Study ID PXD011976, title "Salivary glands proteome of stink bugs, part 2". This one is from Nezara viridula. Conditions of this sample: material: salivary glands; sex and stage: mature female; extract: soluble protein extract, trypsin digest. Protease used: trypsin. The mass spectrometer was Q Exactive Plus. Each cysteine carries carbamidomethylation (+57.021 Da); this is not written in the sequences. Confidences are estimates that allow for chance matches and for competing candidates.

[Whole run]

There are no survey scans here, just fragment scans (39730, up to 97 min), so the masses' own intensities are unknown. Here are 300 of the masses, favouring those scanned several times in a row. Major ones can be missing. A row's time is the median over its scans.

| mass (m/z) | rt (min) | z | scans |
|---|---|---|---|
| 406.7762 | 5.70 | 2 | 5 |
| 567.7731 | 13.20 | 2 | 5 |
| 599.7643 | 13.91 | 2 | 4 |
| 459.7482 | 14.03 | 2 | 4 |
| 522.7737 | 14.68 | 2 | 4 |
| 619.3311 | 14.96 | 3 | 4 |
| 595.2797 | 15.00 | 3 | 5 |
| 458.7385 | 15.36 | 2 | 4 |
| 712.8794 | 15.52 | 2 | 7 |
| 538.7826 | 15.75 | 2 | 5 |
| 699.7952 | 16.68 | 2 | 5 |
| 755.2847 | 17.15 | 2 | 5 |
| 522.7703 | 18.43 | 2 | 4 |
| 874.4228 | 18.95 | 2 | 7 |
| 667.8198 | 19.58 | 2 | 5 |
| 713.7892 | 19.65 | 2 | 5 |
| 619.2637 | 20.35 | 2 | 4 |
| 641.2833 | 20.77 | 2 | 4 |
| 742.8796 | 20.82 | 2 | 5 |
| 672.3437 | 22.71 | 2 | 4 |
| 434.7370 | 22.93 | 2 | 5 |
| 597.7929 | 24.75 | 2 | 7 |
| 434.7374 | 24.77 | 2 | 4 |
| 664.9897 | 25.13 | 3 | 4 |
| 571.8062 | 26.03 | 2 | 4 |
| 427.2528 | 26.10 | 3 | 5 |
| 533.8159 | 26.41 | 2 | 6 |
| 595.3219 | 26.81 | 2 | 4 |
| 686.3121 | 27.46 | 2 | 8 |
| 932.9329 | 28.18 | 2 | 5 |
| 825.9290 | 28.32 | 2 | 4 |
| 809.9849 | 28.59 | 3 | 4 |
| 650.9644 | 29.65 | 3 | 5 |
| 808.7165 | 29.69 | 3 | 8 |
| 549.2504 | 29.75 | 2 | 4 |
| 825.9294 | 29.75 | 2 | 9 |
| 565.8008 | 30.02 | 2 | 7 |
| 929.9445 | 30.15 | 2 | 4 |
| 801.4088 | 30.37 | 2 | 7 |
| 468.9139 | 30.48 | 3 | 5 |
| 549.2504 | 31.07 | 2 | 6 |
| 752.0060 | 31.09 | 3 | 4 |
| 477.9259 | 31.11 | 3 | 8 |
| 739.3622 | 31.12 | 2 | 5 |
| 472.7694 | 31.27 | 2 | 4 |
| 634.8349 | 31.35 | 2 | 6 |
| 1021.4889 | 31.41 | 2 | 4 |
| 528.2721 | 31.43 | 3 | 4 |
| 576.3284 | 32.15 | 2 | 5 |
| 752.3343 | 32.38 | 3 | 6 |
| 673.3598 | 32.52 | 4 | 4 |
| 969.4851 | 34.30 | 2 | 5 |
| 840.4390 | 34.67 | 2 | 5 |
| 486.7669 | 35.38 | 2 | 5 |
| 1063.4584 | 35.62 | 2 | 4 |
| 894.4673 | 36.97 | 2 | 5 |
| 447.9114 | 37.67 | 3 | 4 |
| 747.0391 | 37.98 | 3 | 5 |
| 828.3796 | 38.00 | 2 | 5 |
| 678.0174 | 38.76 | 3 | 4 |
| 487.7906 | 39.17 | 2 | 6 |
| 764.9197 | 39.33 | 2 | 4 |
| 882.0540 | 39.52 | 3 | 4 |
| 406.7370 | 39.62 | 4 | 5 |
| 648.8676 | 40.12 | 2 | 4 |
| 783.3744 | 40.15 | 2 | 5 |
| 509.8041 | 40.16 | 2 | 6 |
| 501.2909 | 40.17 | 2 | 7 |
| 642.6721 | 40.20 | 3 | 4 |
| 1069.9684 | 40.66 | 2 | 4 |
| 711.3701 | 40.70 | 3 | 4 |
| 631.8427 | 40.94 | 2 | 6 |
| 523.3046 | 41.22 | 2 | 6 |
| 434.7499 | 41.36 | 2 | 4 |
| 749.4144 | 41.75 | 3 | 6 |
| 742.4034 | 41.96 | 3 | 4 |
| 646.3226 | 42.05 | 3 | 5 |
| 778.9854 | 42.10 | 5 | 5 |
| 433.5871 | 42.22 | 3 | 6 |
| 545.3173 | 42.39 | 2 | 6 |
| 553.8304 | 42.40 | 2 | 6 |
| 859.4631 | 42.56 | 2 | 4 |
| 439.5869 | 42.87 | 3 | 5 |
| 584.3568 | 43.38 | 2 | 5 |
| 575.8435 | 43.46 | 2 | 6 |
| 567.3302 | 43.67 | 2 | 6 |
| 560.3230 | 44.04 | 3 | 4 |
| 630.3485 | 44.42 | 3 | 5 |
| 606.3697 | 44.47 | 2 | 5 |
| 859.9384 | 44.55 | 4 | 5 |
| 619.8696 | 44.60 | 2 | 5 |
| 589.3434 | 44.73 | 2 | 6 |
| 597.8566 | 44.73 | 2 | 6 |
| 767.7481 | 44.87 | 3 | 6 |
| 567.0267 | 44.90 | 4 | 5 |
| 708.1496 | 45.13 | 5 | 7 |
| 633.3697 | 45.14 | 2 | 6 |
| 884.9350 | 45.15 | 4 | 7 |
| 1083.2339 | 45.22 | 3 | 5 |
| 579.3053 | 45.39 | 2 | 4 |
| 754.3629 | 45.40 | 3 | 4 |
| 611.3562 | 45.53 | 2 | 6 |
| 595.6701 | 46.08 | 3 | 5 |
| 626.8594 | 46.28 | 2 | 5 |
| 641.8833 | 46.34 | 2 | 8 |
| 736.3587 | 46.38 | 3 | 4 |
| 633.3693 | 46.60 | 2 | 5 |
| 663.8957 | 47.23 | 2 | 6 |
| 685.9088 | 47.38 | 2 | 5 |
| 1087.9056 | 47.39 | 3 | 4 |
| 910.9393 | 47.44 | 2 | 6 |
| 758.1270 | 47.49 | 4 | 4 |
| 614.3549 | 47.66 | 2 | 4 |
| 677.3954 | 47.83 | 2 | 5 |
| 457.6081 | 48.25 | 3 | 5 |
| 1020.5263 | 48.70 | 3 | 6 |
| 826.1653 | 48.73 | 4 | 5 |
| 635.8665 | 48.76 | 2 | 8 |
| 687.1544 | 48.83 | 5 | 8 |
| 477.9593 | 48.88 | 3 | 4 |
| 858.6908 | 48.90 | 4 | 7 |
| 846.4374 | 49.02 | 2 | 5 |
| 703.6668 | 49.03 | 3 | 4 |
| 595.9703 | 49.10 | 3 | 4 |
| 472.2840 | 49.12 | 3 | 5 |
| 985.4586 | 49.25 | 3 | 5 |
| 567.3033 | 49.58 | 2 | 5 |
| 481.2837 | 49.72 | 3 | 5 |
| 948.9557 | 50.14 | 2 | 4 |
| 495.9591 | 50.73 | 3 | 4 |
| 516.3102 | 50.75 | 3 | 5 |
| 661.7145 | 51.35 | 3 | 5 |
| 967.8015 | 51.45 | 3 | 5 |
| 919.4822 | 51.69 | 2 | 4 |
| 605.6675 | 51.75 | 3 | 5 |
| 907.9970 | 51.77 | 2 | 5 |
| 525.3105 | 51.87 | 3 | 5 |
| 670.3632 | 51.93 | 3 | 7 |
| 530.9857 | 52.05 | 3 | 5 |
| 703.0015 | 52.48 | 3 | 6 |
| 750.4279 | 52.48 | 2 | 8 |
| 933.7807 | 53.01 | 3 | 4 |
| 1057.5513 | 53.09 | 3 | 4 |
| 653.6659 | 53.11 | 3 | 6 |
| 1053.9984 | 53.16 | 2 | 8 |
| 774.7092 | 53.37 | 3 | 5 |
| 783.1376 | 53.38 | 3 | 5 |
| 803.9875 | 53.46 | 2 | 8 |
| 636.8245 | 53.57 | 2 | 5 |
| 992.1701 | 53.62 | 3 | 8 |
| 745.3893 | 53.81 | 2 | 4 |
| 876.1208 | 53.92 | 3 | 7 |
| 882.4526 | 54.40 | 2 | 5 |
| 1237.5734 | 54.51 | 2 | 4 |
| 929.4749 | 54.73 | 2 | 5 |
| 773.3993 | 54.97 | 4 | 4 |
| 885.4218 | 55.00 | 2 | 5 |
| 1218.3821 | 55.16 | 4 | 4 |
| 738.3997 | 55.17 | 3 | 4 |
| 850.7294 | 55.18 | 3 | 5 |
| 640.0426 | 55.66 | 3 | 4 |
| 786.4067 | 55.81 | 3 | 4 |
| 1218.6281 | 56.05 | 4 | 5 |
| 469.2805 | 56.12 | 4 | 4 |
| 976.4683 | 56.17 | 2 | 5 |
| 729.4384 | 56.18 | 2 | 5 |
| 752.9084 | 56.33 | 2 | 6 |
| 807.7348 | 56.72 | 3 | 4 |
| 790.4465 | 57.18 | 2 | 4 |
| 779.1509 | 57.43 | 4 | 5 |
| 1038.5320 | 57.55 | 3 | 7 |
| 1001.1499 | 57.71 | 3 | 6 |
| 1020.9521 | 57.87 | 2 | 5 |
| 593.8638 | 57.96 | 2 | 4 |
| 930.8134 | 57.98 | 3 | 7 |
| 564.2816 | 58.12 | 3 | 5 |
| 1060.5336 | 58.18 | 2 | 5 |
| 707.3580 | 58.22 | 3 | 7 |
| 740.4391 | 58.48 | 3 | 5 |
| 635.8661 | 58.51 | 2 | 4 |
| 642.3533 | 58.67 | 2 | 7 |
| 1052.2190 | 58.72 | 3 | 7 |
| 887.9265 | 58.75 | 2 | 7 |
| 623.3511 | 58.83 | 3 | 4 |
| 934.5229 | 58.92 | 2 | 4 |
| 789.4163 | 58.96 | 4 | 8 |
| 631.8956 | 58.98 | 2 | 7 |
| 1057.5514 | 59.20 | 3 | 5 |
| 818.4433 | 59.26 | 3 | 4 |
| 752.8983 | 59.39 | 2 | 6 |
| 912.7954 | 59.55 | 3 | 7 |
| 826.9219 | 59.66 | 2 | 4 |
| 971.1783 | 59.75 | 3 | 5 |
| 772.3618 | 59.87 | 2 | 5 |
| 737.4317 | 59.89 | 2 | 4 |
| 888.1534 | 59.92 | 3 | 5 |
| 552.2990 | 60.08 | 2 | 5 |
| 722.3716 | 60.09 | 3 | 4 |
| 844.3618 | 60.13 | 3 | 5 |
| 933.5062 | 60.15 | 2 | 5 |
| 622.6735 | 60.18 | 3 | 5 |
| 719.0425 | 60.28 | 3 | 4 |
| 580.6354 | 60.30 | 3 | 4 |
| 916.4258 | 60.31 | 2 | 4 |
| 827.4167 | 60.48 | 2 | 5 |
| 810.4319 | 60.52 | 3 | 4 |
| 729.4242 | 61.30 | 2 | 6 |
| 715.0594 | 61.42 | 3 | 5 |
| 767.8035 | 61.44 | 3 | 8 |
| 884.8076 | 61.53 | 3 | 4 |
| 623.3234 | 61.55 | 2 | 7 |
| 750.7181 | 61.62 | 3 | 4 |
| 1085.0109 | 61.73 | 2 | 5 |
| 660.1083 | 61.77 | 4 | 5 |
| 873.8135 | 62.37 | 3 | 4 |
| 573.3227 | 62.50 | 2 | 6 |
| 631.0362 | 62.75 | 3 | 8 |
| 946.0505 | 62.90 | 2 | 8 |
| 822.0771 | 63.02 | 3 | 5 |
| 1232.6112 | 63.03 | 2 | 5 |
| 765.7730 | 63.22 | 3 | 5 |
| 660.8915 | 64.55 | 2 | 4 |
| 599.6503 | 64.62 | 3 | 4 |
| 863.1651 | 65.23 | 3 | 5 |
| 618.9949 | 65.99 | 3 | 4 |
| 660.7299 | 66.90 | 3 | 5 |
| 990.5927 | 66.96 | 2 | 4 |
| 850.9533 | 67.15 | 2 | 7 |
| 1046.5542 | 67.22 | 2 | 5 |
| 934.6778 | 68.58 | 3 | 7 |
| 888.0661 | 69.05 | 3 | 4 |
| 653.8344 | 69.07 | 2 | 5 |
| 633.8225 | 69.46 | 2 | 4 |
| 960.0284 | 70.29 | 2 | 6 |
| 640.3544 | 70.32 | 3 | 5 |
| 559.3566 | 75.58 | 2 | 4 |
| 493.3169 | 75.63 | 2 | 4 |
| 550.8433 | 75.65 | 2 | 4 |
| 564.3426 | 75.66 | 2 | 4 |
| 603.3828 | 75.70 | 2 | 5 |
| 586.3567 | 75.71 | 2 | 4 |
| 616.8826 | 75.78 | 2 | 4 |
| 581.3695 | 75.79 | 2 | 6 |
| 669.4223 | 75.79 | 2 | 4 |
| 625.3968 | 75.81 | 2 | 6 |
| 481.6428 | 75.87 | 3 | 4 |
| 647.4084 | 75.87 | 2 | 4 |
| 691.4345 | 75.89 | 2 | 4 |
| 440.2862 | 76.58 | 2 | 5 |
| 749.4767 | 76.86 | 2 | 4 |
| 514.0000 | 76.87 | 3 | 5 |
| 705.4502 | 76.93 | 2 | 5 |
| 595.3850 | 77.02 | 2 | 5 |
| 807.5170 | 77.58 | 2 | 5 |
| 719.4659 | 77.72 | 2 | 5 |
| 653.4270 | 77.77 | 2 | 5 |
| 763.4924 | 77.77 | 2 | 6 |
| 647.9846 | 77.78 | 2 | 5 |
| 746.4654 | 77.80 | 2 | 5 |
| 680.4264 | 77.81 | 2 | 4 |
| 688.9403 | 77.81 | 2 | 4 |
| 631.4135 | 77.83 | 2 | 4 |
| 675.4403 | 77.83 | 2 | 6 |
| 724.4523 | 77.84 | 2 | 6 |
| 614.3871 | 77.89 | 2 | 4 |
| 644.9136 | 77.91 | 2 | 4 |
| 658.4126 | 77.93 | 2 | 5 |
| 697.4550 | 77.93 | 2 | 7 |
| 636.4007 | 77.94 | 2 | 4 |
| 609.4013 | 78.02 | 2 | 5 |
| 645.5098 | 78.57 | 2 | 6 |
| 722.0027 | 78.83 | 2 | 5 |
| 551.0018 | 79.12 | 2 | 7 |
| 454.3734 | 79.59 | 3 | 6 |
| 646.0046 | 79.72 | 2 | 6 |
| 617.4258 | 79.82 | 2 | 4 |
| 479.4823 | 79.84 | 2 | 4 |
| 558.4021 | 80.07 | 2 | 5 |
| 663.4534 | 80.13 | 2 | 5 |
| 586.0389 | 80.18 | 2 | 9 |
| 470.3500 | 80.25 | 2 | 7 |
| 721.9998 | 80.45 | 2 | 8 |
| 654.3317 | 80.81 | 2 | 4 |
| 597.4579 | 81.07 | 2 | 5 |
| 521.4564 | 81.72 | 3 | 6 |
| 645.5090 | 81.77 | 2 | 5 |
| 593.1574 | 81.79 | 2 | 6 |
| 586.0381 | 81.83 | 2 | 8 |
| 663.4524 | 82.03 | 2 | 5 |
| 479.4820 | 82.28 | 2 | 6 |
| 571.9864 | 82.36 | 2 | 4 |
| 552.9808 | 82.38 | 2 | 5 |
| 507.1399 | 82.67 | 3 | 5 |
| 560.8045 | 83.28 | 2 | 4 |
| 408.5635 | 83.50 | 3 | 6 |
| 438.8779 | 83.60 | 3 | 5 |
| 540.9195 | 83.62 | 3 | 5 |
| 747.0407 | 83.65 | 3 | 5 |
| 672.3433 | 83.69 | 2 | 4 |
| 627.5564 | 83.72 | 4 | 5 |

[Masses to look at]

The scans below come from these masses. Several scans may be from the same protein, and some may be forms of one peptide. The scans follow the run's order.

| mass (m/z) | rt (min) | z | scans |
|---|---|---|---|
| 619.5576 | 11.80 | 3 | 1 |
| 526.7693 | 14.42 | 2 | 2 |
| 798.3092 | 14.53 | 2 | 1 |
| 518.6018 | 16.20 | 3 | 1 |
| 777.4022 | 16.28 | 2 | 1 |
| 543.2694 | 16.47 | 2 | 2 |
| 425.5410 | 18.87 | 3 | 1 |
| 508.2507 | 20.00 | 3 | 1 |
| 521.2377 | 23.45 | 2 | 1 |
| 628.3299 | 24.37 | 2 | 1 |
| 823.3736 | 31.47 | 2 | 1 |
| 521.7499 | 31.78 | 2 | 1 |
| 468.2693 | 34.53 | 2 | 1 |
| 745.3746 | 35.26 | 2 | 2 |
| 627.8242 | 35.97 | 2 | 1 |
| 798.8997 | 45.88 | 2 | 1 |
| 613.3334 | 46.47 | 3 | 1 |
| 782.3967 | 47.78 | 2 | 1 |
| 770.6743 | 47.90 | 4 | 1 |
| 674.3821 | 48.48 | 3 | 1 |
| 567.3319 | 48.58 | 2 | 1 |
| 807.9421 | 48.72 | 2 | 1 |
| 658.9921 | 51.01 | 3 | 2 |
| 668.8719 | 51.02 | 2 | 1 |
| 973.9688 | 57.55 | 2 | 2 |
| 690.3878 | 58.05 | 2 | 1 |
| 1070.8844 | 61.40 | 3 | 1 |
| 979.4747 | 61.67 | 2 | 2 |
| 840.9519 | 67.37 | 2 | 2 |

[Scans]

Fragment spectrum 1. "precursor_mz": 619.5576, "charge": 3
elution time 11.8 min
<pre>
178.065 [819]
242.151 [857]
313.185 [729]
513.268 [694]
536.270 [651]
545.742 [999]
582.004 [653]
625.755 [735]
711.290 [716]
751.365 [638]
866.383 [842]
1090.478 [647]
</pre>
Likeliest peptide: CCDGNCPSCERPCGK, 60%
Peak identities: [(545.742, "y9++"), (625.755, "y10++"), (711.290, "y12++"), (1090.478, "y9")]

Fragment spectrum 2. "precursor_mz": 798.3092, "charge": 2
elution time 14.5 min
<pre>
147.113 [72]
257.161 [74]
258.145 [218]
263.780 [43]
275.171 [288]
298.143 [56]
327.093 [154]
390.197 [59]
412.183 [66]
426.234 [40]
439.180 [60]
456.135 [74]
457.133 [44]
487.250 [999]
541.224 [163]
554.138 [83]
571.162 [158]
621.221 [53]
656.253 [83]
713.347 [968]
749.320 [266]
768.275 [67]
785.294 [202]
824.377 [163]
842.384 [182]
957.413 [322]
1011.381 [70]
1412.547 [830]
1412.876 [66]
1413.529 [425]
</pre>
Likeliest peptide: none found

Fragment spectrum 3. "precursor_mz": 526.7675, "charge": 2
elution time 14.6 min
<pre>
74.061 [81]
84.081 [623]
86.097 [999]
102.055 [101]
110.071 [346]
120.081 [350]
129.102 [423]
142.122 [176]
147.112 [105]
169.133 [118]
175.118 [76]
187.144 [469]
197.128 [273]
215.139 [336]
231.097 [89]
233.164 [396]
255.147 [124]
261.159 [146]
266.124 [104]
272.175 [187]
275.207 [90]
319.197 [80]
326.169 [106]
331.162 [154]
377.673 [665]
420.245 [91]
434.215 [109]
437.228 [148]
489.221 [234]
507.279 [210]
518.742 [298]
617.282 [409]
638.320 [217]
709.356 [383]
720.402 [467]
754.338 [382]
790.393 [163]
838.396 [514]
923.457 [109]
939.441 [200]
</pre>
Likeliest peptide: LTEAMSTTAK, 99%
Peak identities: [(86.097, "imm. L/I"), (84.081, "imm. K-NH3"), (838.396, "y8"), (187.144, "a2"), (129.102, "y1-H2O"), (709.356, "y7"), (215.139, "b2"), (197.128, "b2-H2O"), (638.320, "y6"), (507.279, "y5"), (939.441, "y9"), (326.169, "b3-H2O"), (147.112, "y1"), (102.055, "imm. E"), (420.245, "y4"), (74.061, "imm. T"), (319.197, "y3")]

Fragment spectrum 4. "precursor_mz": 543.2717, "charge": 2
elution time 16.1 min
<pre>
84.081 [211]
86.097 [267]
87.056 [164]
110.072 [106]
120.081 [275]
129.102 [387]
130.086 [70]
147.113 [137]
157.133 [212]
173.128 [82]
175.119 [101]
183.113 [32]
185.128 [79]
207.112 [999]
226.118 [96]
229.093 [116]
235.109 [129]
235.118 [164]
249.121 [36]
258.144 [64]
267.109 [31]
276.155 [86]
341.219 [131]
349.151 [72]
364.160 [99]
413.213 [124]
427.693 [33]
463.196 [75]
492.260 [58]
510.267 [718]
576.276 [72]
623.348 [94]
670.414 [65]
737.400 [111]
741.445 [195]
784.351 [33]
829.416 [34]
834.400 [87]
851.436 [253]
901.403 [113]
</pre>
Likeliest peptide: SFNNIPHEK, 99%
Peak identities: [(207.112, "a2"), (510.267, "y4"), (129.102, "y1-H2O"), (120.081, "imm. F"), (86.097, "imm. L/I"), (851.436, "y7"), (84.081, "imm. K-NH3"), (87.056, "imm. N"), (235.118, "int. PH"), (147.113, "y1"), (235.109, "b2"), (413.213, "y3"), (229.093, "int. NN"), (737.400, "y6"), (110.072, "imm. H"), (364.160, "int. PHE"), (623.348, "y5"), (834.400, "y7-NH3"), (276.155, "y2"), (463.196, "b4"), (349.151, "b3"), (576.276, "b5"), (130.086, "y1-NH3"), (258.144, "y2-H2O"), (492.260, "y4-H2O"), (267.109, "int. HE")]

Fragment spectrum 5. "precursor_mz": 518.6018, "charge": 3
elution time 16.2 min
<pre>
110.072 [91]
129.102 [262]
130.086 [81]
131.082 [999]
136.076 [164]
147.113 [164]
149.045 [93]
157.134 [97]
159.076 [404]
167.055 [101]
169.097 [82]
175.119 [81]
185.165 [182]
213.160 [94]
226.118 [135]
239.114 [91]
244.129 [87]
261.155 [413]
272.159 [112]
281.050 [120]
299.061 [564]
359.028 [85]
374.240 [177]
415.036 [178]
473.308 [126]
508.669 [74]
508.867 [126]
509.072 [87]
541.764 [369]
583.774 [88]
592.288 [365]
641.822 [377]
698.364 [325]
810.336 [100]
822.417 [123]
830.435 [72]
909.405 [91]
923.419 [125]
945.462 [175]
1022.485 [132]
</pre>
Likeliest peptide: SAIVTHDNNEVINK, 99%
Peak identities: [(131.082, "y2++"), (261.155, "y2"), (159.076, "b2"), (641.822, "y11++"), (541.764, "y9++"), (592.288, "y10++"), (698.364, "y12++"), (129.102, "y1-H2O"), (185.165, "int. IV-CO"), (374.240, "y3"), (945.462, "y8"), (147.113, "y1"), (473.308, "y4"), (272.159, "b3"), (213.160, "int. IV"), (239.114, "int. TH"), (110.072, "imm. H"), (583.774, "y10-NH3++"), (244.129, "y2-NH3"), (130.086, "y1-NH3"), (830.435, "y7")]

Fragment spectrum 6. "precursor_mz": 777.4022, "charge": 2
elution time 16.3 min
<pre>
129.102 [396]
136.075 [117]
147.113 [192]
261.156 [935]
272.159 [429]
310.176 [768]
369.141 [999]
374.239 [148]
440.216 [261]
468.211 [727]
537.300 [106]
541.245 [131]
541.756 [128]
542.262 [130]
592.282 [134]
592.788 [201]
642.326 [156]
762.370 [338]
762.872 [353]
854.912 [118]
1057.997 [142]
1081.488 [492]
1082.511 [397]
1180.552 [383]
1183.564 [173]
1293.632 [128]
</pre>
The same neutral mass as scan 5, at another charge and at about the same time. The peaks in common include that scan's b3, y1, y2, y3, y9++ and y10++.
Likeliest peptide: SAIVTHDNNEVINK, 99%
Peak identities: [(261.156, "y2"), (468.211, "b9-NH3++"), (1081.488, "b10"), (272.159, "b3"), (1082.511, "y9"), (129.102, "y1-H2O"), (1180.552, "b11"), (147.113, "y1"), (1183.564, "y10"), (374.239, "y3"), (592.282, "y10++"), (541.245, "b10++"), (542.262, "y9++ 13C"), (541.756, "y9++"), (1293.632, "b12")]

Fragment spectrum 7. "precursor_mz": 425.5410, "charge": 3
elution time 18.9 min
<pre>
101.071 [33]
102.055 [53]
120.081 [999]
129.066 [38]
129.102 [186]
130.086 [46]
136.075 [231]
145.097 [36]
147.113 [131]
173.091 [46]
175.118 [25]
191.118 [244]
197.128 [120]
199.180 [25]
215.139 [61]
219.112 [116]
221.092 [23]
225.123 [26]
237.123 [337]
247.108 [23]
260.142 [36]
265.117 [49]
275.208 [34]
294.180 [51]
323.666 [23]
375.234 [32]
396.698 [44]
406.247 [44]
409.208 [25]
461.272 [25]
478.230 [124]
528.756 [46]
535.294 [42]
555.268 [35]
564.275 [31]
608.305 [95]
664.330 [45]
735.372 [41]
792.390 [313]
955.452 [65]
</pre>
Likeliest peptide: FATYGAEEMKK, 99%
Peak identities: [(120.081, "imm. F"), (237.123, "int. TY-CO"), (792.390, "y7"), (191.118, "a2"), (136.075, "imm. Y"), (129.102, "y1-H2O"), (147.113, "y1"), (478.230, "y8++"), (219.112, "b2"), (955.452, "y8"), (102.055, "imm. E"), (265.117, "int. TY"), (130.086, "y1-NH3"), (173.091, "int. AT"), (528.756, "y9++"), (664.330, "y5"), (406.247, "y3"), (396.698, "y7++"), (535.294, "y4"), (735.372, "y6"), (129.066, "int. GA"), (145.097, "int. AT-CO"), (260.142, "int. MK"), (555.268, "y10-H2O++"), (275.208, "y2"), (101.071, "int. GA-CO"), (564.275, "y10++"), (221.092, "int. YG"), (323.666, "y5-H2O++"), (247.108, "int. TY-H2O")]

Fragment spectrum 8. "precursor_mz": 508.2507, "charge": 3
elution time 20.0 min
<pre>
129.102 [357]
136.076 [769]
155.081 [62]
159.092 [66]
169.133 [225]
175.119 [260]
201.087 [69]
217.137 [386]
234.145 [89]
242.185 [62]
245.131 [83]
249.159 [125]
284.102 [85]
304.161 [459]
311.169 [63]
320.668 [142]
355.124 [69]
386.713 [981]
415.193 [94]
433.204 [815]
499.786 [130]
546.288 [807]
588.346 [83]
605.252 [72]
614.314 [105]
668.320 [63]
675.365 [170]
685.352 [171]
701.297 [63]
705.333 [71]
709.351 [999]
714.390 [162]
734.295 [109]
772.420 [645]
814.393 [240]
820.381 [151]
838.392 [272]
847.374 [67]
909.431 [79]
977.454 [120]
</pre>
Likeliest peptide: not identified

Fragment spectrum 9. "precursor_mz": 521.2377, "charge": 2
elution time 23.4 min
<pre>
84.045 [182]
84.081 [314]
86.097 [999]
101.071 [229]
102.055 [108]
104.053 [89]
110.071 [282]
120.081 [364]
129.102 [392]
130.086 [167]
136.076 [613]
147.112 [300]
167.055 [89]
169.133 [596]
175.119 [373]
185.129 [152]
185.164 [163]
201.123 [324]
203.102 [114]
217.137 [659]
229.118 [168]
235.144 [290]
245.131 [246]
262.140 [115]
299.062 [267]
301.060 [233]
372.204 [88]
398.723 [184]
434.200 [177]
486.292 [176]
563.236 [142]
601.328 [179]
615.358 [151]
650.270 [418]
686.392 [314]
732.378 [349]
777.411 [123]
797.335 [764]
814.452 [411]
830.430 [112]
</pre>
Likeliest peptide: LMFSEGSDR, 95%
Peak identities: [(86.097, "imm. L/I"), (797.335, "y7"), (217.137, "a2"), (650.270, "y6"), (175.119, "y1"), (120.081, "imm. F"), (245.131, "b2"), (84.045, "imm. E-H2O"), (434.200, "y4"), (563.236, "y5"), (102.055, "imm. E"), (104.053, "imm. M")]

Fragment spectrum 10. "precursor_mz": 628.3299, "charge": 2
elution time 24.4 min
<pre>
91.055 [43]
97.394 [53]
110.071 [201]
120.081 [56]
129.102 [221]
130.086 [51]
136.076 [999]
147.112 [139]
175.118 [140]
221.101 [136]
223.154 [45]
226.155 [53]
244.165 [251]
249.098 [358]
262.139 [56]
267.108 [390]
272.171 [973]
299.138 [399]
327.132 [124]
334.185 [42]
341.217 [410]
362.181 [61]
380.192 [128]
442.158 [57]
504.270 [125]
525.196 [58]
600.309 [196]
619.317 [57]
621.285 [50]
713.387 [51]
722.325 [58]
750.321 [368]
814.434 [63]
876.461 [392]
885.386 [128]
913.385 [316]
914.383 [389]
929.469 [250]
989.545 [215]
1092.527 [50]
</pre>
Likeliest peptide: EHISTALLEDK, 99%
Peak identities: [(876.461, "y8"), (267.108, "b2"), (249.098, "b2-H2O"), (129.102, "y1-H2O"), (989.545, "y9"), (110.071, "imm. H"), (147.112, "y1"), (380.192, "b3"), (504.270, "y4"), (362.181, "b3-H2O"), (619.317, "p-H2O++"), (262.139, "y2"), (130.086, "y1-NH3")]
Probably co-isolated: YYDTIVNDPR [z=2] - y1 175.118, y2 272.171, b2 327.132, b3 442.158, y5 600.309, y6 713.387, y7 814.434, y8 929.469, y9 1092.527

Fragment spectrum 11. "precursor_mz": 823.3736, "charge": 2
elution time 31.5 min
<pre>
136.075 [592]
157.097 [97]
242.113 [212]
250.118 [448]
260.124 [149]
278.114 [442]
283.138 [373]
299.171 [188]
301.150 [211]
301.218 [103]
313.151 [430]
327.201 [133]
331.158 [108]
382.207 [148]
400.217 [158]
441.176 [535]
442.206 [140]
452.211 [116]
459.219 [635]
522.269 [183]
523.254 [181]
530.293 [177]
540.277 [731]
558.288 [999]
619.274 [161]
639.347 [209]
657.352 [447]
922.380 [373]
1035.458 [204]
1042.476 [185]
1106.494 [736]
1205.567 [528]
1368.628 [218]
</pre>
Likeliest peptide: NYYVAIESSPEMDK, 90%
Peak identities: [(1106.494, "y10"), (136.075, "imm. Y"), (441.176, "b3"), (1205.567, "y11"), (250.118, "a2"), (278.114, "b2"), (922.380, "y8"), (1368.628, "y12"), (1035.458, "y9"), (619.274, "y5")]

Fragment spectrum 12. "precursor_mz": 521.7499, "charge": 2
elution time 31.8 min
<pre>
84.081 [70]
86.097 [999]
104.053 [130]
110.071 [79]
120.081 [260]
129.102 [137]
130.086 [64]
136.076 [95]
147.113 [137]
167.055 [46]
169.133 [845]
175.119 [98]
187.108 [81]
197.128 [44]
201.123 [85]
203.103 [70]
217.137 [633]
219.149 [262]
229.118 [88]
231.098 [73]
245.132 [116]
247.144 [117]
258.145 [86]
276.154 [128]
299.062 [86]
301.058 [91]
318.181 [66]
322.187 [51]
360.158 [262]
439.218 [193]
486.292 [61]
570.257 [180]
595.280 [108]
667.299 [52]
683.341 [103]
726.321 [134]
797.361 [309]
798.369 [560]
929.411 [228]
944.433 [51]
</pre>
Likeliest peptide: LMDIMYEK, 99%
Peak identities: [(86.097, "imm. L/I"), (217.137, "a2"), (798.369, "y6"), (360.158, "b3"), (929.411, "y7"), (439.218, "y3"), (570.257, "y4"), (129.102, "y1-H2O"), (147.113, "y1"), (104.053, "imm. M"), (276.154, "y2"), (245.132, "b2"), (683.341, "y5"), (136.076, "imm. Y"), (229.118, "int. DI"), (258.145, "y2-H2O"), (201.123, "int. DI-CO"), (84.081, "imm. K-NH3"), (130.086, "y1-NH3")]

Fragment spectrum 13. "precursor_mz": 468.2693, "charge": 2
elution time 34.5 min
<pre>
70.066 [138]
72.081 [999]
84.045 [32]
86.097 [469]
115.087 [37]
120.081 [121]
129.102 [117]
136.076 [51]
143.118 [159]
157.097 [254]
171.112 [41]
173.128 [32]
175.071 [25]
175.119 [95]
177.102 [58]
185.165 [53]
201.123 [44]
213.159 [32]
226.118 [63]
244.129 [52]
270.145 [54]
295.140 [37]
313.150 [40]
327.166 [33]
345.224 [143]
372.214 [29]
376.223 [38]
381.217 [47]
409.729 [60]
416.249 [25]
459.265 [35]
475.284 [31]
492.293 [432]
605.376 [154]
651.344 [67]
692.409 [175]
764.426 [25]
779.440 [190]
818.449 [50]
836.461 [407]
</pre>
Likeliest peptide: VGSSIFGLR, 99%
Peak identities: [(72.081, "imm. V"), (86.097, "imm. L/I"), (492.293, "y4"), (836.461, "y8"), (157.097, "b2"), (779.440, "y7"), (692.409, "y6"), (143.118, "int. GL-CO"), (605.376, "y5"), (345.224, "y3"), (120.081, "imm. F"), (129.102, "a2"), (175.119, "y1"), (226.118, "b3-H2O"), (409.729, "y8-H2O++"), (244.129, "b3"), (818.449, "y8-H2O"), (381.217, "y7-H2O++"), (201.123, "int. SI"), (171.112, "int. GL"), (313.150, "b4-H2O"), (459.265, "p-H2O++"), (173.128, "int. SI-CO"), (175.071, "int. SS")]

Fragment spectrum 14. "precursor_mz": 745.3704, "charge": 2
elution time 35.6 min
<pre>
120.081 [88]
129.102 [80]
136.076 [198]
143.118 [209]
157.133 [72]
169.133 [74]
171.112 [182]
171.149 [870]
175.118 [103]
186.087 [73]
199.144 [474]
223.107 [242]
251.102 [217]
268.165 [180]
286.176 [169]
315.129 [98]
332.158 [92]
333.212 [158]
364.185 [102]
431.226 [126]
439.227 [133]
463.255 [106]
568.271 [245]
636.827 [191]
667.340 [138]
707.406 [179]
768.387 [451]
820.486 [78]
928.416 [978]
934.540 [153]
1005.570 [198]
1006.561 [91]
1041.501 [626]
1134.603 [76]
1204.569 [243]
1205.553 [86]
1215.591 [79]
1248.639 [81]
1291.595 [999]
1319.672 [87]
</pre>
Likeliest peptide: VVSYLCTVETYR, 99%
Peak identities: [(1291.595, "y10"), (928.416, "y7"), (171.149, "a2"), (1041.501, "y8"), (199.144, "b2"), (768.387, "y6"), (568.271, "y4"), (1204.569, "y9"), (223.107, "int. SY-CO"), (251.102, "int. SY"), (136.076, "imm. Y"), (268.165, "b3-H2O"), (286.176, "b3"), (667.340, "y5"), (439.227, "y3"), (431.226, "b4-H2O"), (463.255, "int. VSYL"), (175.118, "y1"), (364.185, "int. SYL")]

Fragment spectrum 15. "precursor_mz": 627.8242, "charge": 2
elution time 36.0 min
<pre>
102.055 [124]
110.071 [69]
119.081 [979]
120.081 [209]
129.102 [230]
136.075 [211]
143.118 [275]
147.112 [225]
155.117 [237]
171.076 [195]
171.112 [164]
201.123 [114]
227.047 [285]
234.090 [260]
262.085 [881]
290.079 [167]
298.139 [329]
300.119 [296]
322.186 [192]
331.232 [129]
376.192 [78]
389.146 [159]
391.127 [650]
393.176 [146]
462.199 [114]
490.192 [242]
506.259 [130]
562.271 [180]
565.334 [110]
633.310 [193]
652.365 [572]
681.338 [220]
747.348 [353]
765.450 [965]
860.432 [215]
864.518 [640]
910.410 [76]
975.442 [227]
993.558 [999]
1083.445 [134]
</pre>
Likeliest peptide: TCEVISSFALK, 99%
Peak identities: [(993.558, "y9"), (765.450, "y7"), (262.085, "b2"), (391.127, "b3"), (864.518, "y8"), (652.365, "y6"), (234.090, "a2"), (490.192, "b4"), (129.102, "y1-H2O"), (147.112, "y1"), (120.081, "imm. F"), (290.079, "int. CE"), (389.146, "int. CEV"), (393.176, "int. SSFA"), (331.232, "y3"), (102.055, "imm. E"), (462.199, "a4"), (201.123, "int. IS"), (565.334, "y5")]

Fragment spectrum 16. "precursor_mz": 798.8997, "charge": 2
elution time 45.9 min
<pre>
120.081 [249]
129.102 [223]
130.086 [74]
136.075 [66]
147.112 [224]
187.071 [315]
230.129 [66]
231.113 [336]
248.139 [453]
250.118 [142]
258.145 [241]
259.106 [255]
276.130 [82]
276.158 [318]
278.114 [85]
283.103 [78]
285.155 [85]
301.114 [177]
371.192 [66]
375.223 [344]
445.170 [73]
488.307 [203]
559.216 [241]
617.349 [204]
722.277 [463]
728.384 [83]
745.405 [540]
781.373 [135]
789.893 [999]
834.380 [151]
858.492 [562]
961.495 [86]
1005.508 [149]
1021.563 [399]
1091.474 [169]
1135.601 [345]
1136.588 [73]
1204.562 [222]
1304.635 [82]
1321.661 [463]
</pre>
Likeliest peptide: QFGENYIQELVEK, 99%
Peak identities: [(789.893, "p-H2O++"), (858.492, "y7"), (745.405, "y6"), (722.277, "b6-NH3"), (1321.661, "b11"), (248.139, "a2"), (1021.563, "y8"), (1135.601, "y9"), (375.223, "y3"), (276.158, "y2"), (187.071, "int. GE"), (259.106, "b2-NH3"), (120.081, "imm. F"), (258.145, "y2-H2O"), (559.216, "b5-NH3"), (147.112, "y1"), (129.102, "y1-H2O"), (1204.562, "b10-H2O"), (617.349, "y5"), (488.307, "y4"), (301.114, "int. GEN"), (1091.474, "b9-H2O"), (834.380, "b7-H2O"), (250.118, "int. NY-CO"), (278.114, "int. NY"), (728.384, "y6-NH3"), (1304.635, "b11-NH3"), (276.130, "b2"), (283.103, "int. GEN-H2O"), (130.086, "y1-NH3"), (445.170, "b4-NH3"), (371.192, "int. IQE"), (136.075, "imm. Y")]

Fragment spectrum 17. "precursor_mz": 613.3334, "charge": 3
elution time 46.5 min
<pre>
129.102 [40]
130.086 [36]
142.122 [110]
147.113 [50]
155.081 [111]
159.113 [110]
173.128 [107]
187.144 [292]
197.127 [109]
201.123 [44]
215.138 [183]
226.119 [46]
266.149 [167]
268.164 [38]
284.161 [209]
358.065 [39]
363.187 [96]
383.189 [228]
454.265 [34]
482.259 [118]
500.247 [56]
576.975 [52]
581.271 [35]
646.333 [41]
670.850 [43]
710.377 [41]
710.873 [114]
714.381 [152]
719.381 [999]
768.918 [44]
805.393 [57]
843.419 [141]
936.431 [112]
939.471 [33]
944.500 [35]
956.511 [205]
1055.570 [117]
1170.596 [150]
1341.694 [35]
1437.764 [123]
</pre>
Likeliest peptide: ITSVPGLDVLETLHSEK, 99%
Peak identities: [(719.381, "y13++"), (187.144, "a2"), (383.189, "int. PGLD"), (284.161, "b3-H2O"), (956.511, "y8"), (215.138, "b2"), (714.381, "y6"), (1170.596, "y10"), (843.419, "y7"), (1437.764, "y13"), (482.259, "int. PGLDV"), (1055.570, "y9"), (710.873, "y13-NH3++"), (155.081, "int. PG"), (197.127, "b2-H2O"), (363.187, "y3"), (500.247, "y4"), (147.113, "y1"), (768.918, "y14++"), (670.850, "y12++"), (710.377, "y13-H2O++"), (129.102, "y1-H2O"), (268.164, "int. PGL"), (130.086, "y1-NH3"), (939.471, "y8-NH3")]

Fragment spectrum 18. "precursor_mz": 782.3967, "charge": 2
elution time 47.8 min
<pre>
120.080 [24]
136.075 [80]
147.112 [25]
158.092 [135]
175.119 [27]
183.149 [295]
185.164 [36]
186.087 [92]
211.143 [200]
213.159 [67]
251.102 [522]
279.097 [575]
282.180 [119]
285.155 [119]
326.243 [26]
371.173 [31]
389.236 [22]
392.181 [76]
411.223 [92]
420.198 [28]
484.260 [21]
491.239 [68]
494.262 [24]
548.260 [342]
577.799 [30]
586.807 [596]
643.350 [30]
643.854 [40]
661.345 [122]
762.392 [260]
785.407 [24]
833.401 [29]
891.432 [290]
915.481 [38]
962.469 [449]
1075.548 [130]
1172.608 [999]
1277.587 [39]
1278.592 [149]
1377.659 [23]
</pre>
Likeliest peptide: DYLPLAETIGAMNR, 99%
Peak identities: [(1172.608, "y11"), (586.807, "y11++"), (279.097, "b2"), (251.102, "a2"), (962.469, "y9"), (548.260, "y5"), (183.149, "int. LP-CO"), (891.432, "y8"), (762.392, "y7"), (211.143, "int. LP"), (158.092, "y1-NH3"), (1075.548, "y10"), (661.345, "y6"), (282.180, "int. PLA"), (411.223, "int. PLAE"), (136.075, "imm. Y"), (392.181, "b3"), (491.239, "y4"), (643.854, "y12++ 13C"), (577.799, "y11-H2O++"), (643.350, "y12++"), (420.198, "y3"), (175.119, "y1")]

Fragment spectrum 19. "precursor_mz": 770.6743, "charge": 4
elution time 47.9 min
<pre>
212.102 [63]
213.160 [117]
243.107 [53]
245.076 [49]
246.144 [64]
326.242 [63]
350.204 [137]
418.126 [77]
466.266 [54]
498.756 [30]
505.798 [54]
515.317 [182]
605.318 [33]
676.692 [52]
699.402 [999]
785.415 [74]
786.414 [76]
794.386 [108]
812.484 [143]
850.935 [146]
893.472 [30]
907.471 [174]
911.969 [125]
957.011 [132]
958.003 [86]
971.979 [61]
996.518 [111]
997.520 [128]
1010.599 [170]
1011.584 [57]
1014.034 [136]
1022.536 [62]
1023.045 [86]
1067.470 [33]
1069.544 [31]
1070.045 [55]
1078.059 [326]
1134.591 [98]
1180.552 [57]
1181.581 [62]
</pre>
Likeliest peptide: LVQELAESHIDTHNIIVNQLIPSPLASK, 90%
Peak identities: [(699.402, "y7"), (1078.059, "b19++"), (515.317, "y5"), (907.471, "b16++"), (850.935, "b15++"), (812.484, "y8"), (350.204, "y7++"), (1014.034, "b18++"), (957.011, "b17++"), (213.160, "b2"), (794.386, "b14++"), (1134.591, "b20++"), (326.242, "int. IIV"), (1070.045, "b19-NH3++ 13C"), (466.266, "int. PSPLA"), (243.107, "int. NQ"), (605.318, "b16+++"), (1069.544, "b19-NH3++")]

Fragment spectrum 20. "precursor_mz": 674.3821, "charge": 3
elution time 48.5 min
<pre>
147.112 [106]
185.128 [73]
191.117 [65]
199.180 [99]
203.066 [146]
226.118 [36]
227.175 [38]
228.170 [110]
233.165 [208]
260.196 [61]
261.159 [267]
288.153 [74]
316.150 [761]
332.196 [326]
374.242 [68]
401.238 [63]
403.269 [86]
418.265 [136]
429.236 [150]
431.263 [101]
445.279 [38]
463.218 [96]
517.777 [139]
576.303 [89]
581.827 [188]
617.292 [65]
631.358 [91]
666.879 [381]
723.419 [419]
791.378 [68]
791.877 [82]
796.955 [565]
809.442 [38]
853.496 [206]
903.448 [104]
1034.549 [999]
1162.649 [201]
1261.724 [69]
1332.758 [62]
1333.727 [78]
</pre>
Likeliest peptide: SDIIFIAVKPQYLDSAIK, 99%
Peak identities: [(1034.549, "y9"), (316.150, "b3"), (796.955, "y14++"), (723.419, "y13++"), (666.879, "y12++"), (332.196, "int. FIA"), (261.159, "int. IF"), (233.165, "int. IF-CO"), (853.496, "y15++"), (1162.649, "y10"), (581.827, "y10++"), (429.236, "b4"), (203.066, "b2"), (517.777, "y9++"), (418.265, "y4"), (228.170, "int. VK"), (147.112, "y1"), (431.263, "int. FIAV"), (199.180, "int. II-CO"), (631.358, "y11++"), (576.303, "b5"), (288.153, "a3"), (185.128, "int. IA"), (1261.724, "y11"), (374.242, "int. IIF"), (617.292, "int. PQYLD"), (401.238, "y4-NH3"), (1332.758, "y12"), (260.196, "y2"), (809.442, "y7"), (227.175, "int. II"), (445.279, "int. IFIA"), (226.118, "int. PQ")]

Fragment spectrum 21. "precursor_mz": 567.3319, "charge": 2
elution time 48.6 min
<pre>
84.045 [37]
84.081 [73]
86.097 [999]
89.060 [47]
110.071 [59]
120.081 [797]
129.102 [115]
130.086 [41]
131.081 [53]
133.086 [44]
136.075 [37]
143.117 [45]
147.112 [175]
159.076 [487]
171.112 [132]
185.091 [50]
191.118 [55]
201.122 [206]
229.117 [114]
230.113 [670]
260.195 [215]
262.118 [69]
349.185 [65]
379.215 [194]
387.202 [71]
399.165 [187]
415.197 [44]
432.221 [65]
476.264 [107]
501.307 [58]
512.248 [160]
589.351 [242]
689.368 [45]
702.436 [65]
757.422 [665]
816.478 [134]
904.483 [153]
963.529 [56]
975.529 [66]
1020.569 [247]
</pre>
Likeliest peptide: IGFNILTDIK, 99%
Peak identities: [(86.097, "imm. L/I"), (120.081, "imm. F"), (1020.569, "y9"), (589.351, "y5"), (260.195, "y2"), (201.122, "int. DI-CO"), (147.112, "y1"), (816.478, "y7"), (171.112, "b2"), (129.102, "y1-H2O"), (229.117, "int. DI"), (476.264, "y4"), (84.081, "imm. K-NH3"), (262.118, "int. FN"), (702.436, "y6"), (432.221, "b4"), (143.117, "a2"), (415.197, "b4-NH3"), (130.086, "y1-NH3")]
Probably co-isolated: TGAFPWDLVK [z=2] - b2 159.076, b3 230.113, y6 757.422, y7 904.483, y8 975.529

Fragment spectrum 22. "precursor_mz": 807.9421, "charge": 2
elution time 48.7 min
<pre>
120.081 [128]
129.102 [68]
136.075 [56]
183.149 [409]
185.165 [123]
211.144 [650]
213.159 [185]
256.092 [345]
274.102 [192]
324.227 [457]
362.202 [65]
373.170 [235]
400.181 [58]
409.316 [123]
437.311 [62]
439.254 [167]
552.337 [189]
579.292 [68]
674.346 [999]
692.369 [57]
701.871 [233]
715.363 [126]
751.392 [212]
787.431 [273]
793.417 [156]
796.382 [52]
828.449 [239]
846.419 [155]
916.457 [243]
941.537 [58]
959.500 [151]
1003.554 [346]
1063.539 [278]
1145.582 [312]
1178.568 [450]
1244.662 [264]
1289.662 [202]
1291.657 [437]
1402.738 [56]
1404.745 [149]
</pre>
Likeliest peptide: LPILDFEIPSQSQK, 99%
Peak identities: [(674.346, "y6"), (211.144, "b2"), (324.227, "b3"), (1178.568, "y10"), (1291.657, "y11"), (183.149, "a2"), (1063.539, "y9"), (787.431, "y7"), (828.449, "b7"), (751.392, "y13++"), (552.337, "b5"), (439.254, "int. PILD"), (1404.745, "y12"), (120.081, "imm. F"), (715.363, "int. PILDFE"), (409.316, "a4"), (129.102, "y1-H2O"), (362.202, "y3"), (437.311, "b4"), (400.181, "int. PSQS"), (941.537, "b8")]
Probably co-isolated: DSAVVWINDIELDK [z=2] - b3 274.102, b4 373.170, y7 846.419, y8 959.500, y9 1145.582

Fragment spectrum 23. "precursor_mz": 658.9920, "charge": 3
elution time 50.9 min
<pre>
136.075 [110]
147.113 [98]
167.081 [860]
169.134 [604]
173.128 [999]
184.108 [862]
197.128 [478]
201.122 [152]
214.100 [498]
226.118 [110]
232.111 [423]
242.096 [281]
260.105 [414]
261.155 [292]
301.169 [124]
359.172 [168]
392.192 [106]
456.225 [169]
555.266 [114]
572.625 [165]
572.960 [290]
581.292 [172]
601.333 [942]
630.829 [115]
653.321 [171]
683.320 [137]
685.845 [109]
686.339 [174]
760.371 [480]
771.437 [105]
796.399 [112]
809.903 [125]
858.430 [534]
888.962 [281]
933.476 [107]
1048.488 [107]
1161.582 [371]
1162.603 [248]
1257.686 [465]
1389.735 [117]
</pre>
Likeliest peptide: QMPVMQVLDHIQYMNK, 99%
Peak identities: [(858.430, "y14++"), (760.371, "y12++"), (232.111, "a2"), (260.105, "b2"), (1161.582, "y9"), (261.155, "y2"), (572.960, "y14+++ 13C"), (242.096, "b2-H2O"), (686.339, "y11-NH3++"), (581.292, "y9++"), (653.321, "p-NH3+++"), (456.225, "b4"), (359.172, "int. VMQ"), (572.625, "y14+++"), (683.320, "y5"), (809.903, "y13++"), (630.829, "y10++"), (555.266, "y4"), (796.399, "y6"), (136.075, "imm. Y"), (685.845, "y11-H2O++"), (1048.488, "y8"), (933.476, "y7"), (392.192, "y3"), (147.113, "y1")]

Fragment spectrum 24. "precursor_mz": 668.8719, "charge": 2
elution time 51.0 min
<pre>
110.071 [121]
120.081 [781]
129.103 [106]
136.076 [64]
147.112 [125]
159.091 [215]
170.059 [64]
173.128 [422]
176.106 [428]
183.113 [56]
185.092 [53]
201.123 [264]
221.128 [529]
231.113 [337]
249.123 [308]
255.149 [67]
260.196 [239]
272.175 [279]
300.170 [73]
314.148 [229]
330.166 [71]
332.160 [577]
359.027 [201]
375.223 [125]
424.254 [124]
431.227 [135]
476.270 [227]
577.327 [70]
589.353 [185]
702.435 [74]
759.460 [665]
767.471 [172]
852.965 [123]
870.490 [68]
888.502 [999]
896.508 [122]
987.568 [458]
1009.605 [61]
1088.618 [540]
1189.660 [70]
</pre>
Likeliest peptide: FTTVEGLLTDLK, 99%
Peak identities: [(888.502, "y8"), (120.081, "imm. F"), (759.460, "y7"), (332.160, "b3-H2O"), (1088.618, "y10"), (221.128, "a2"), (987.568, "y9"), (173.128, "int. TV-CO"), (231.113, "b2-H2O"), (249.123, "b2"), (201.123, "int. TV"), (260.196, "y2"), (476.270, "y4"), (589.353, "y5"), (431.227, "b4-H2O"), (147.112, "y1"), (375.223, "y3"), (129.103, "y1-H2O"), (702.435, "y6"), (330.166, "int. TVE"), (1189.660, "y11"), (870.490, "y8-H2O"), (183.113, "int. TV-H2O")]

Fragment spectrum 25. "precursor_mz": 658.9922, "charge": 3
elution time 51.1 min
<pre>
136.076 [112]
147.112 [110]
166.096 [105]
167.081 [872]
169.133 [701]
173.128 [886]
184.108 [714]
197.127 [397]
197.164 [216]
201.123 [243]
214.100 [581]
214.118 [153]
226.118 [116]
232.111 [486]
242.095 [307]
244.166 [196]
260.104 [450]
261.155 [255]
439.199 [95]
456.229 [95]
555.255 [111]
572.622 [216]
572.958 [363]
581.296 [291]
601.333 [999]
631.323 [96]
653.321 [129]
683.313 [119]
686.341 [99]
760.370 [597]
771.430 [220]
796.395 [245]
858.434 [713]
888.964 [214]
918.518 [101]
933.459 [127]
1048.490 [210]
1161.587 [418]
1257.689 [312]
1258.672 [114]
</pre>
The same precursor as scan 23 and at about the same time. The peaks in common include that scan's y6, y7, y8, y9, y9++, y12++, y14++ and y14+++.
Likeliest peptide: QMPVMQVLDHIQYMNK, 99%
Peak identities: [(858.434, "y14++"), (760.370, "y12++"), (232.111, "a2"), (260.104, "b2"), (1161.587, "y9"), (572.958, "y14+++ 13C"), (242.095, "b2-H2O"), (581.296, "y9++"), (261.155, "y2"), (796.395, "y6"), (572.622, "y14+++"), (1048.490, "y8"), (653.321, "p-NH3+++"), (933.459, "y7"), (683.313, "y5"), (136.076, "imm. Y"), (555.255, "y4"), (147.112, "y1"), (686.341, "y11-NH3++"), (456.229, "b4"), (439.199, "b4-NH3")]

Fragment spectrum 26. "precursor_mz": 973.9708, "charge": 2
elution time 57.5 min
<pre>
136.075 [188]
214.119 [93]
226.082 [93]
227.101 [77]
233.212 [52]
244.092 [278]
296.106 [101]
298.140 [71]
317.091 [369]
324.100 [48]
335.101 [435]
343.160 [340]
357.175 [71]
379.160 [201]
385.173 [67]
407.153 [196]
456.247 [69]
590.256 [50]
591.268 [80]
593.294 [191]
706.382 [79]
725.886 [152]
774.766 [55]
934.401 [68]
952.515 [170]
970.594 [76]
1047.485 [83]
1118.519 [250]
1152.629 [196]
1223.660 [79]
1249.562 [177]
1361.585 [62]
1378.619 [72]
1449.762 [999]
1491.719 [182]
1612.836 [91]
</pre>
Likeliest peptide: SSCYPEASLFVLSEMVK, 90%
Peak identities: [(1449.762, "y13"), (335.101, "b3"), (317.091, "b3-H2O"), (1152.629, "y10"), (593.294, "y5"), (136.075, "imm. Y"), (952.515, "y8"), (296.106, "int. CY-CO"), (1612.836, "y14"), (706.382, "y6"), (1223.660, "y11"), (227.101, "int. PE"), (298.140, "int. PEA"), (385.173, "int. PEAS"), (324.100, "int. CY")]

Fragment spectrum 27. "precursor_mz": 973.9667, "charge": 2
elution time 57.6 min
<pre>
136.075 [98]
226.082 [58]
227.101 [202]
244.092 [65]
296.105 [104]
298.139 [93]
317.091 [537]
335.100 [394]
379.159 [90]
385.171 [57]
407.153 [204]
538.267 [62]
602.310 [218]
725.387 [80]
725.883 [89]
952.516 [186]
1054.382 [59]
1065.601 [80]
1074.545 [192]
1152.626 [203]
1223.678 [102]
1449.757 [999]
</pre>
Same precursor as scan 26 and at about the same time. Recurring here: that scan's b3, y8, y10, y11 and y13.
Likeliest peptide: SSCYPEASLFVLSEMVK, 90%
Peak identities: [(1449.757, "y13"), (317.091, "b3-H2O"), (335.100, "b3"), (1152.626, "y10"), (227.101, "int. PE"), (952.516, "y8"), (1223.678, "y11"), (136.075, "imm. Y"), (298.139, "int. PEA"), (725.883, "y13++ 13C"), (1065.601, "y9"), (725.387, "y13++"), (385.171, "int. PEAS")]

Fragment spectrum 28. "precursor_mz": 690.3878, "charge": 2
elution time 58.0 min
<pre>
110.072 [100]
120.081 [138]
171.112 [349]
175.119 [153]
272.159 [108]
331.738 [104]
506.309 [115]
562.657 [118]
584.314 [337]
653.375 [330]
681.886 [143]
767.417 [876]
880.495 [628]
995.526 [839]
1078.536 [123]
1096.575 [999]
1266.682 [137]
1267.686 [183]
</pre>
Likeliest peptide: LGLTDINFALFR, 99%
Peak identities: [(1096.575, "y9"), (767.417, "y6"), (995.526, "y8"), (880.495, "y7"), (171.112, "b2"), (653.375, "y5"), (1267.686, "y11 13C"), (175.119, "y1"), (120.081, "imm. F"), (1266.682, "y11"), (506.309, "y4"), (272.159, "int. GLT")]

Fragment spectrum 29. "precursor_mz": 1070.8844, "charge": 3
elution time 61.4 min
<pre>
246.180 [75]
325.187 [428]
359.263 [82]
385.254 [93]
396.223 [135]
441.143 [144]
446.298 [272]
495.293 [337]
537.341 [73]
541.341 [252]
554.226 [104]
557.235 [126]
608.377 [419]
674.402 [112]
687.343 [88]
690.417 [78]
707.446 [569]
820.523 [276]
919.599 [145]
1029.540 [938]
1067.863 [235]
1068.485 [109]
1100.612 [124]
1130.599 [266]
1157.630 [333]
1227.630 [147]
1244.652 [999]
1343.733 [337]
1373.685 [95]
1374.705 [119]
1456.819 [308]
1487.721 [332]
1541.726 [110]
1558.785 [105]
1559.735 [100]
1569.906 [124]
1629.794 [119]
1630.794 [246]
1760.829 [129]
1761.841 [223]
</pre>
Likeliest peptide: VLPNIAVLVGAGCSVMAANENTPEEDISLVK, 99%
Peak identities: [(1244.652, "y11"), (1029.540, "y9"), (707.446, "b7"), (325.187, "int. LPN"), (608.377, "b6"), (495.293, "int. PNIAV"), (1487.721, "y13"), (820.523, "b8"), (446.298, "y4"), (1130.599, "y10"), (1761.841, "y16 13C"), (1227.630, "y11-NH3"), (919.599, "b9"), (396.223, "int. PNIA"), (1760.829, "y16"), (1629.794, "y15"), (674.402, "y6"), (1541.726, "y14-NH3"), (1558.785, "y14"), (1373.685, "y12"), (687.343, "y12++"), (359.263, "y3"), (690.417, "b7-NH3"), (246.180, "y2"), (537.341, "b5")]

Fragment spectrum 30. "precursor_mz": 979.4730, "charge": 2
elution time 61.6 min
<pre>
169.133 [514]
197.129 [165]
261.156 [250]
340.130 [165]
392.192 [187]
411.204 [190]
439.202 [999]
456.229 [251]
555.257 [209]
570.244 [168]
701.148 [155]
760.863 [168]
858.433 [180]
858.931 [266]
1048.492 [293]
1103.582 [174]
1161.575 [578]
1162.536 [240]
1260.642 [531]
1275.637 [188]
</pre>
Relative to scan 23, the neutral mass is about 17.02 Da lighter. Shared peaks include scan 23's y2, y3, y4, y8, y9 and y14++. Moved by the same mass: scan 23's b4 to 439.202.
Likeliest peptide: (-17.03)-QMPVMQVLDHIQYMNK, 99%
Peak identities: [(439.202, "b4"), (1161.575, "y9"), (1260.642, "y10"), (169.133, "int. PV-CO"), (1048.492, "y8"), (858.931, "y14++ 13C"), (456.229, "int. PVMQ"), (261.156, "y2"), (1162.536, "b10"), (555.257, "y4"), (411.204, "a4"), (1275.637, "b11"), (392.192, "y3"), (858.433, "y14++"), (570.244, "b5"), (340.130, "b3"), (197.129, "int. PV")]

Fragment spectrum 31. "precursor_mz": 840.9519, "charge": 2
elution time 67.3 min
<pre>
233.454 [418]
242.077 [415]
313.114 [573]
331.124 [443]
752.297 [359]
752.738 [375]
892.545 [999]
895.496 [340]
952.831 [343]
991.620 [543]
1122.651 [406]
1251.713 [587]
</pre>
Likeliest peptide: DGSAVEMVGLLYSVLK, 90%
Peak identities: [(892.545, "y8"), (1251.713, "y11"), (313.114, "b4-H2O"), (991.620, "y9"), (331.124, "b4"), (242.077, "b3-H2O"), (1122.651, "y10")]

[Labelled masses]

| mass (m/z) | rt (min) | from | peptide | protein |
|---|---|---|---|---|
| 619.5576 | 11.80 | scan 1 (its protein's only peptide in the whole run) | CCDGNCPSCERPCGK (uncertain) | NF-X1-type domain-containing protein (A0A9P0MF48), if the peptide is right (rests on one peptide) |
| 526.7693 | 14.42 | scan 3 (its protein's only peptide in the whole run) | LTEAMSTTAK | Charged multivesicular body protein 2b (A0A9P0MX72) (rests on one peptide) |
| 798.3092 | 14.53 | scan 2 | unassigned | - |
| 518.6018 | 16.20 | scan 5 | SAIVTHDNNEVINK | Pyrroline-5-carboxylate reductase (A0A9P0MPR6) |
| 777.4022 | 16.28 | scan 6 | SAIVTHDNNEVINK | Pyrroline-5-carboxylate reductase (A0A9P0MPR6) |
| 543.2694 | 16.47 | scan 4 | SFNNIPHEK | Pyrroline-5-carboxylate reductase (A0A9P0MPR6) |
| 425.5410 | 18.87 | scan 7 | FATYGAEEMKK | TROVE domain-containing protein (A0A9P0HHF6) |
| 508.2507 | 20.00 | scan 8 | unassigned | - |
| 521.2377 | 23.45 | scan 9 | LMFSEGSDR | Glycogen debranching enzyme (A0A9P0HRU3) |
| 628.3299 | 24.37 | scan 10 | EHISTALLEDK | TROVE domain-containing protein (A0A9P0HHF6) |
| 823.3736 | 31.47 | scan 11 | NYYVAIESSPEMDK | TROVE domain-containing protein (A0A9P0HHF6) |
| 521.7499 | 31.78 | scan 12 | LMDIMYEK | TROVE domain-containing protein (A0A9P0HHF6) |
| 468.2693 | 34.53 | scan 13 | VGSSIFGLR | Pyridoxal phosphate homeostasis protein (A0A9P0H6U6) |
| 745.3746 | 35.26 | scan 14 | VVSYLCTVETYR | TROVE domain-containing protein (A0A9P0HHF6) |
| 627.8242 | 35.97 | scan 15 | TCEVISSFALK | TROVE domain-containing protein (A0A9P0HHF6) |
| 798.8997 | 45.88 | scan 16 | QFGENYIQELVEK | Pyridoxal phosphate homeostasis protein (A0A9P0H6U6) |
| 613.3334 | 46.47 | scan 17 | ITSVPGLDVLETLHSEK | Pyridoxal phosphate homeostasis protein (A0A9P0H6U6) |
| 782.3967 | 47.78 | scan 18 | DYLPLAETIGAMNR | TROVE domain-containing protein (A0A9P0HHF6) |
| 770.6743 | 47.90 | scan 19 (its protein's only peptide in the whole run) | LVQELAESHIDTHNIIVNQLIPSPLASK | ATPase ASNA1 homolog (A0A9P0ED76) (rests on one peptide) |
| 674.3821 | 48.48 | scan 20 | SDIIFIAVKPQYLDSAIK | Pyrroline-5-carboxylate reductase (A0A9P0MPR6) |
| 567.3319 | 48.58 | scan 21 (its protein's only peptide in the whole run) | IGFNILTDIK | Lipid scramblase CLPTM1L (A0A9P0EBB1) (rests on one peptide) |
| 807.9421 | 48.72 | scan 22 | LPILDFEIPSQSQK | Zinc finger protein ZPR1 (A0A9P0HS62) |
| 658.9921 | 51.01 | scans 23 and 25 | QMPVMQVLDHIQYMNK | TROVE domain-containing protein (A0A9P0HHF6) |
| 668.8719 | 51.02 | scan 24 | FTTVEGLLTDLK | Zinc finger protein ZPR1 (A0A9P0HS62) |
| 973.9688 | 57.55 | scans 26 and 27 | SSCYPEASLFVLSEMVK | TROVE domain-containing protein (A0A9P0HHF6) |
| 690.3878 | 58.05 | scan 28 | LGLTDINFALFR | Glycogen debranching enzyme (A0A9P0HRU3) |
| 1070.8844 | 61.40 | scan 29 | VLPNIAVLVGAGCSVMAANENTPEEDISLVK | Pyrroline-5-carboxylate reductase (A0A9P0MPR6) |
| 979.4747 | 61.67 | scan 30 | (-17.03)-QMPVMQVLDHIQYMNK | TROVE domain-containing protein (A0A9P0HHF6) |
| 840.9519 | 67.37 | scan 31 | DGSAVEMVGLLYSVLK | Glycogen debranching enzyme (A0A9P0HRU3) |

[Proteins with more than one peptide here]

- Scans 4, 5, 6, 20 and 29: 4 peptides of Pyrroline-5-carboxylate reductase (NEZAVI_LOCUS9540, A0A9P0MPR6). These scans cover residues 50-90 and 124-154 of its 681 residues.
- Scans 7, 10, 11, 12, 14, 15, 18, 23, 25, 26, 27 and 30: 9 peptides of TROVE domain-containing protein (NEZAVI_LOCUS11383, A0A9P0HHF6). These scans cover residues 65-81, 135-148, 176-186, 197-208, 228-238, 247-262, 341-348, 355-368 and 518-528 of its 530 residues.
- Scans 9, 28 and 31: 3 peptides of Glycogen debranching enzyme (NEZAVI_LOCUS14437, A0A9P0HRU3). These scans cover residues 890-901, 1262-1277 and 1439-1447 of its 1510 residues.
- Scans 13, 16 and 17: 3 peptides of Pyridoxal phosphate homeostasis protein (NEZAVI_LOCUS6486, A0A9P0H6U6). These scans cover residues 53-65, 94-110 and 231-239 of its 259 residues.
- Scans 22 and 24: 2 peptides of Zinc finger protein ZPR1 (NEZAVI_LOCUS15646, A0A9P0HS62). These scans cover residues 110-123 and 349-360 of its 449 residues.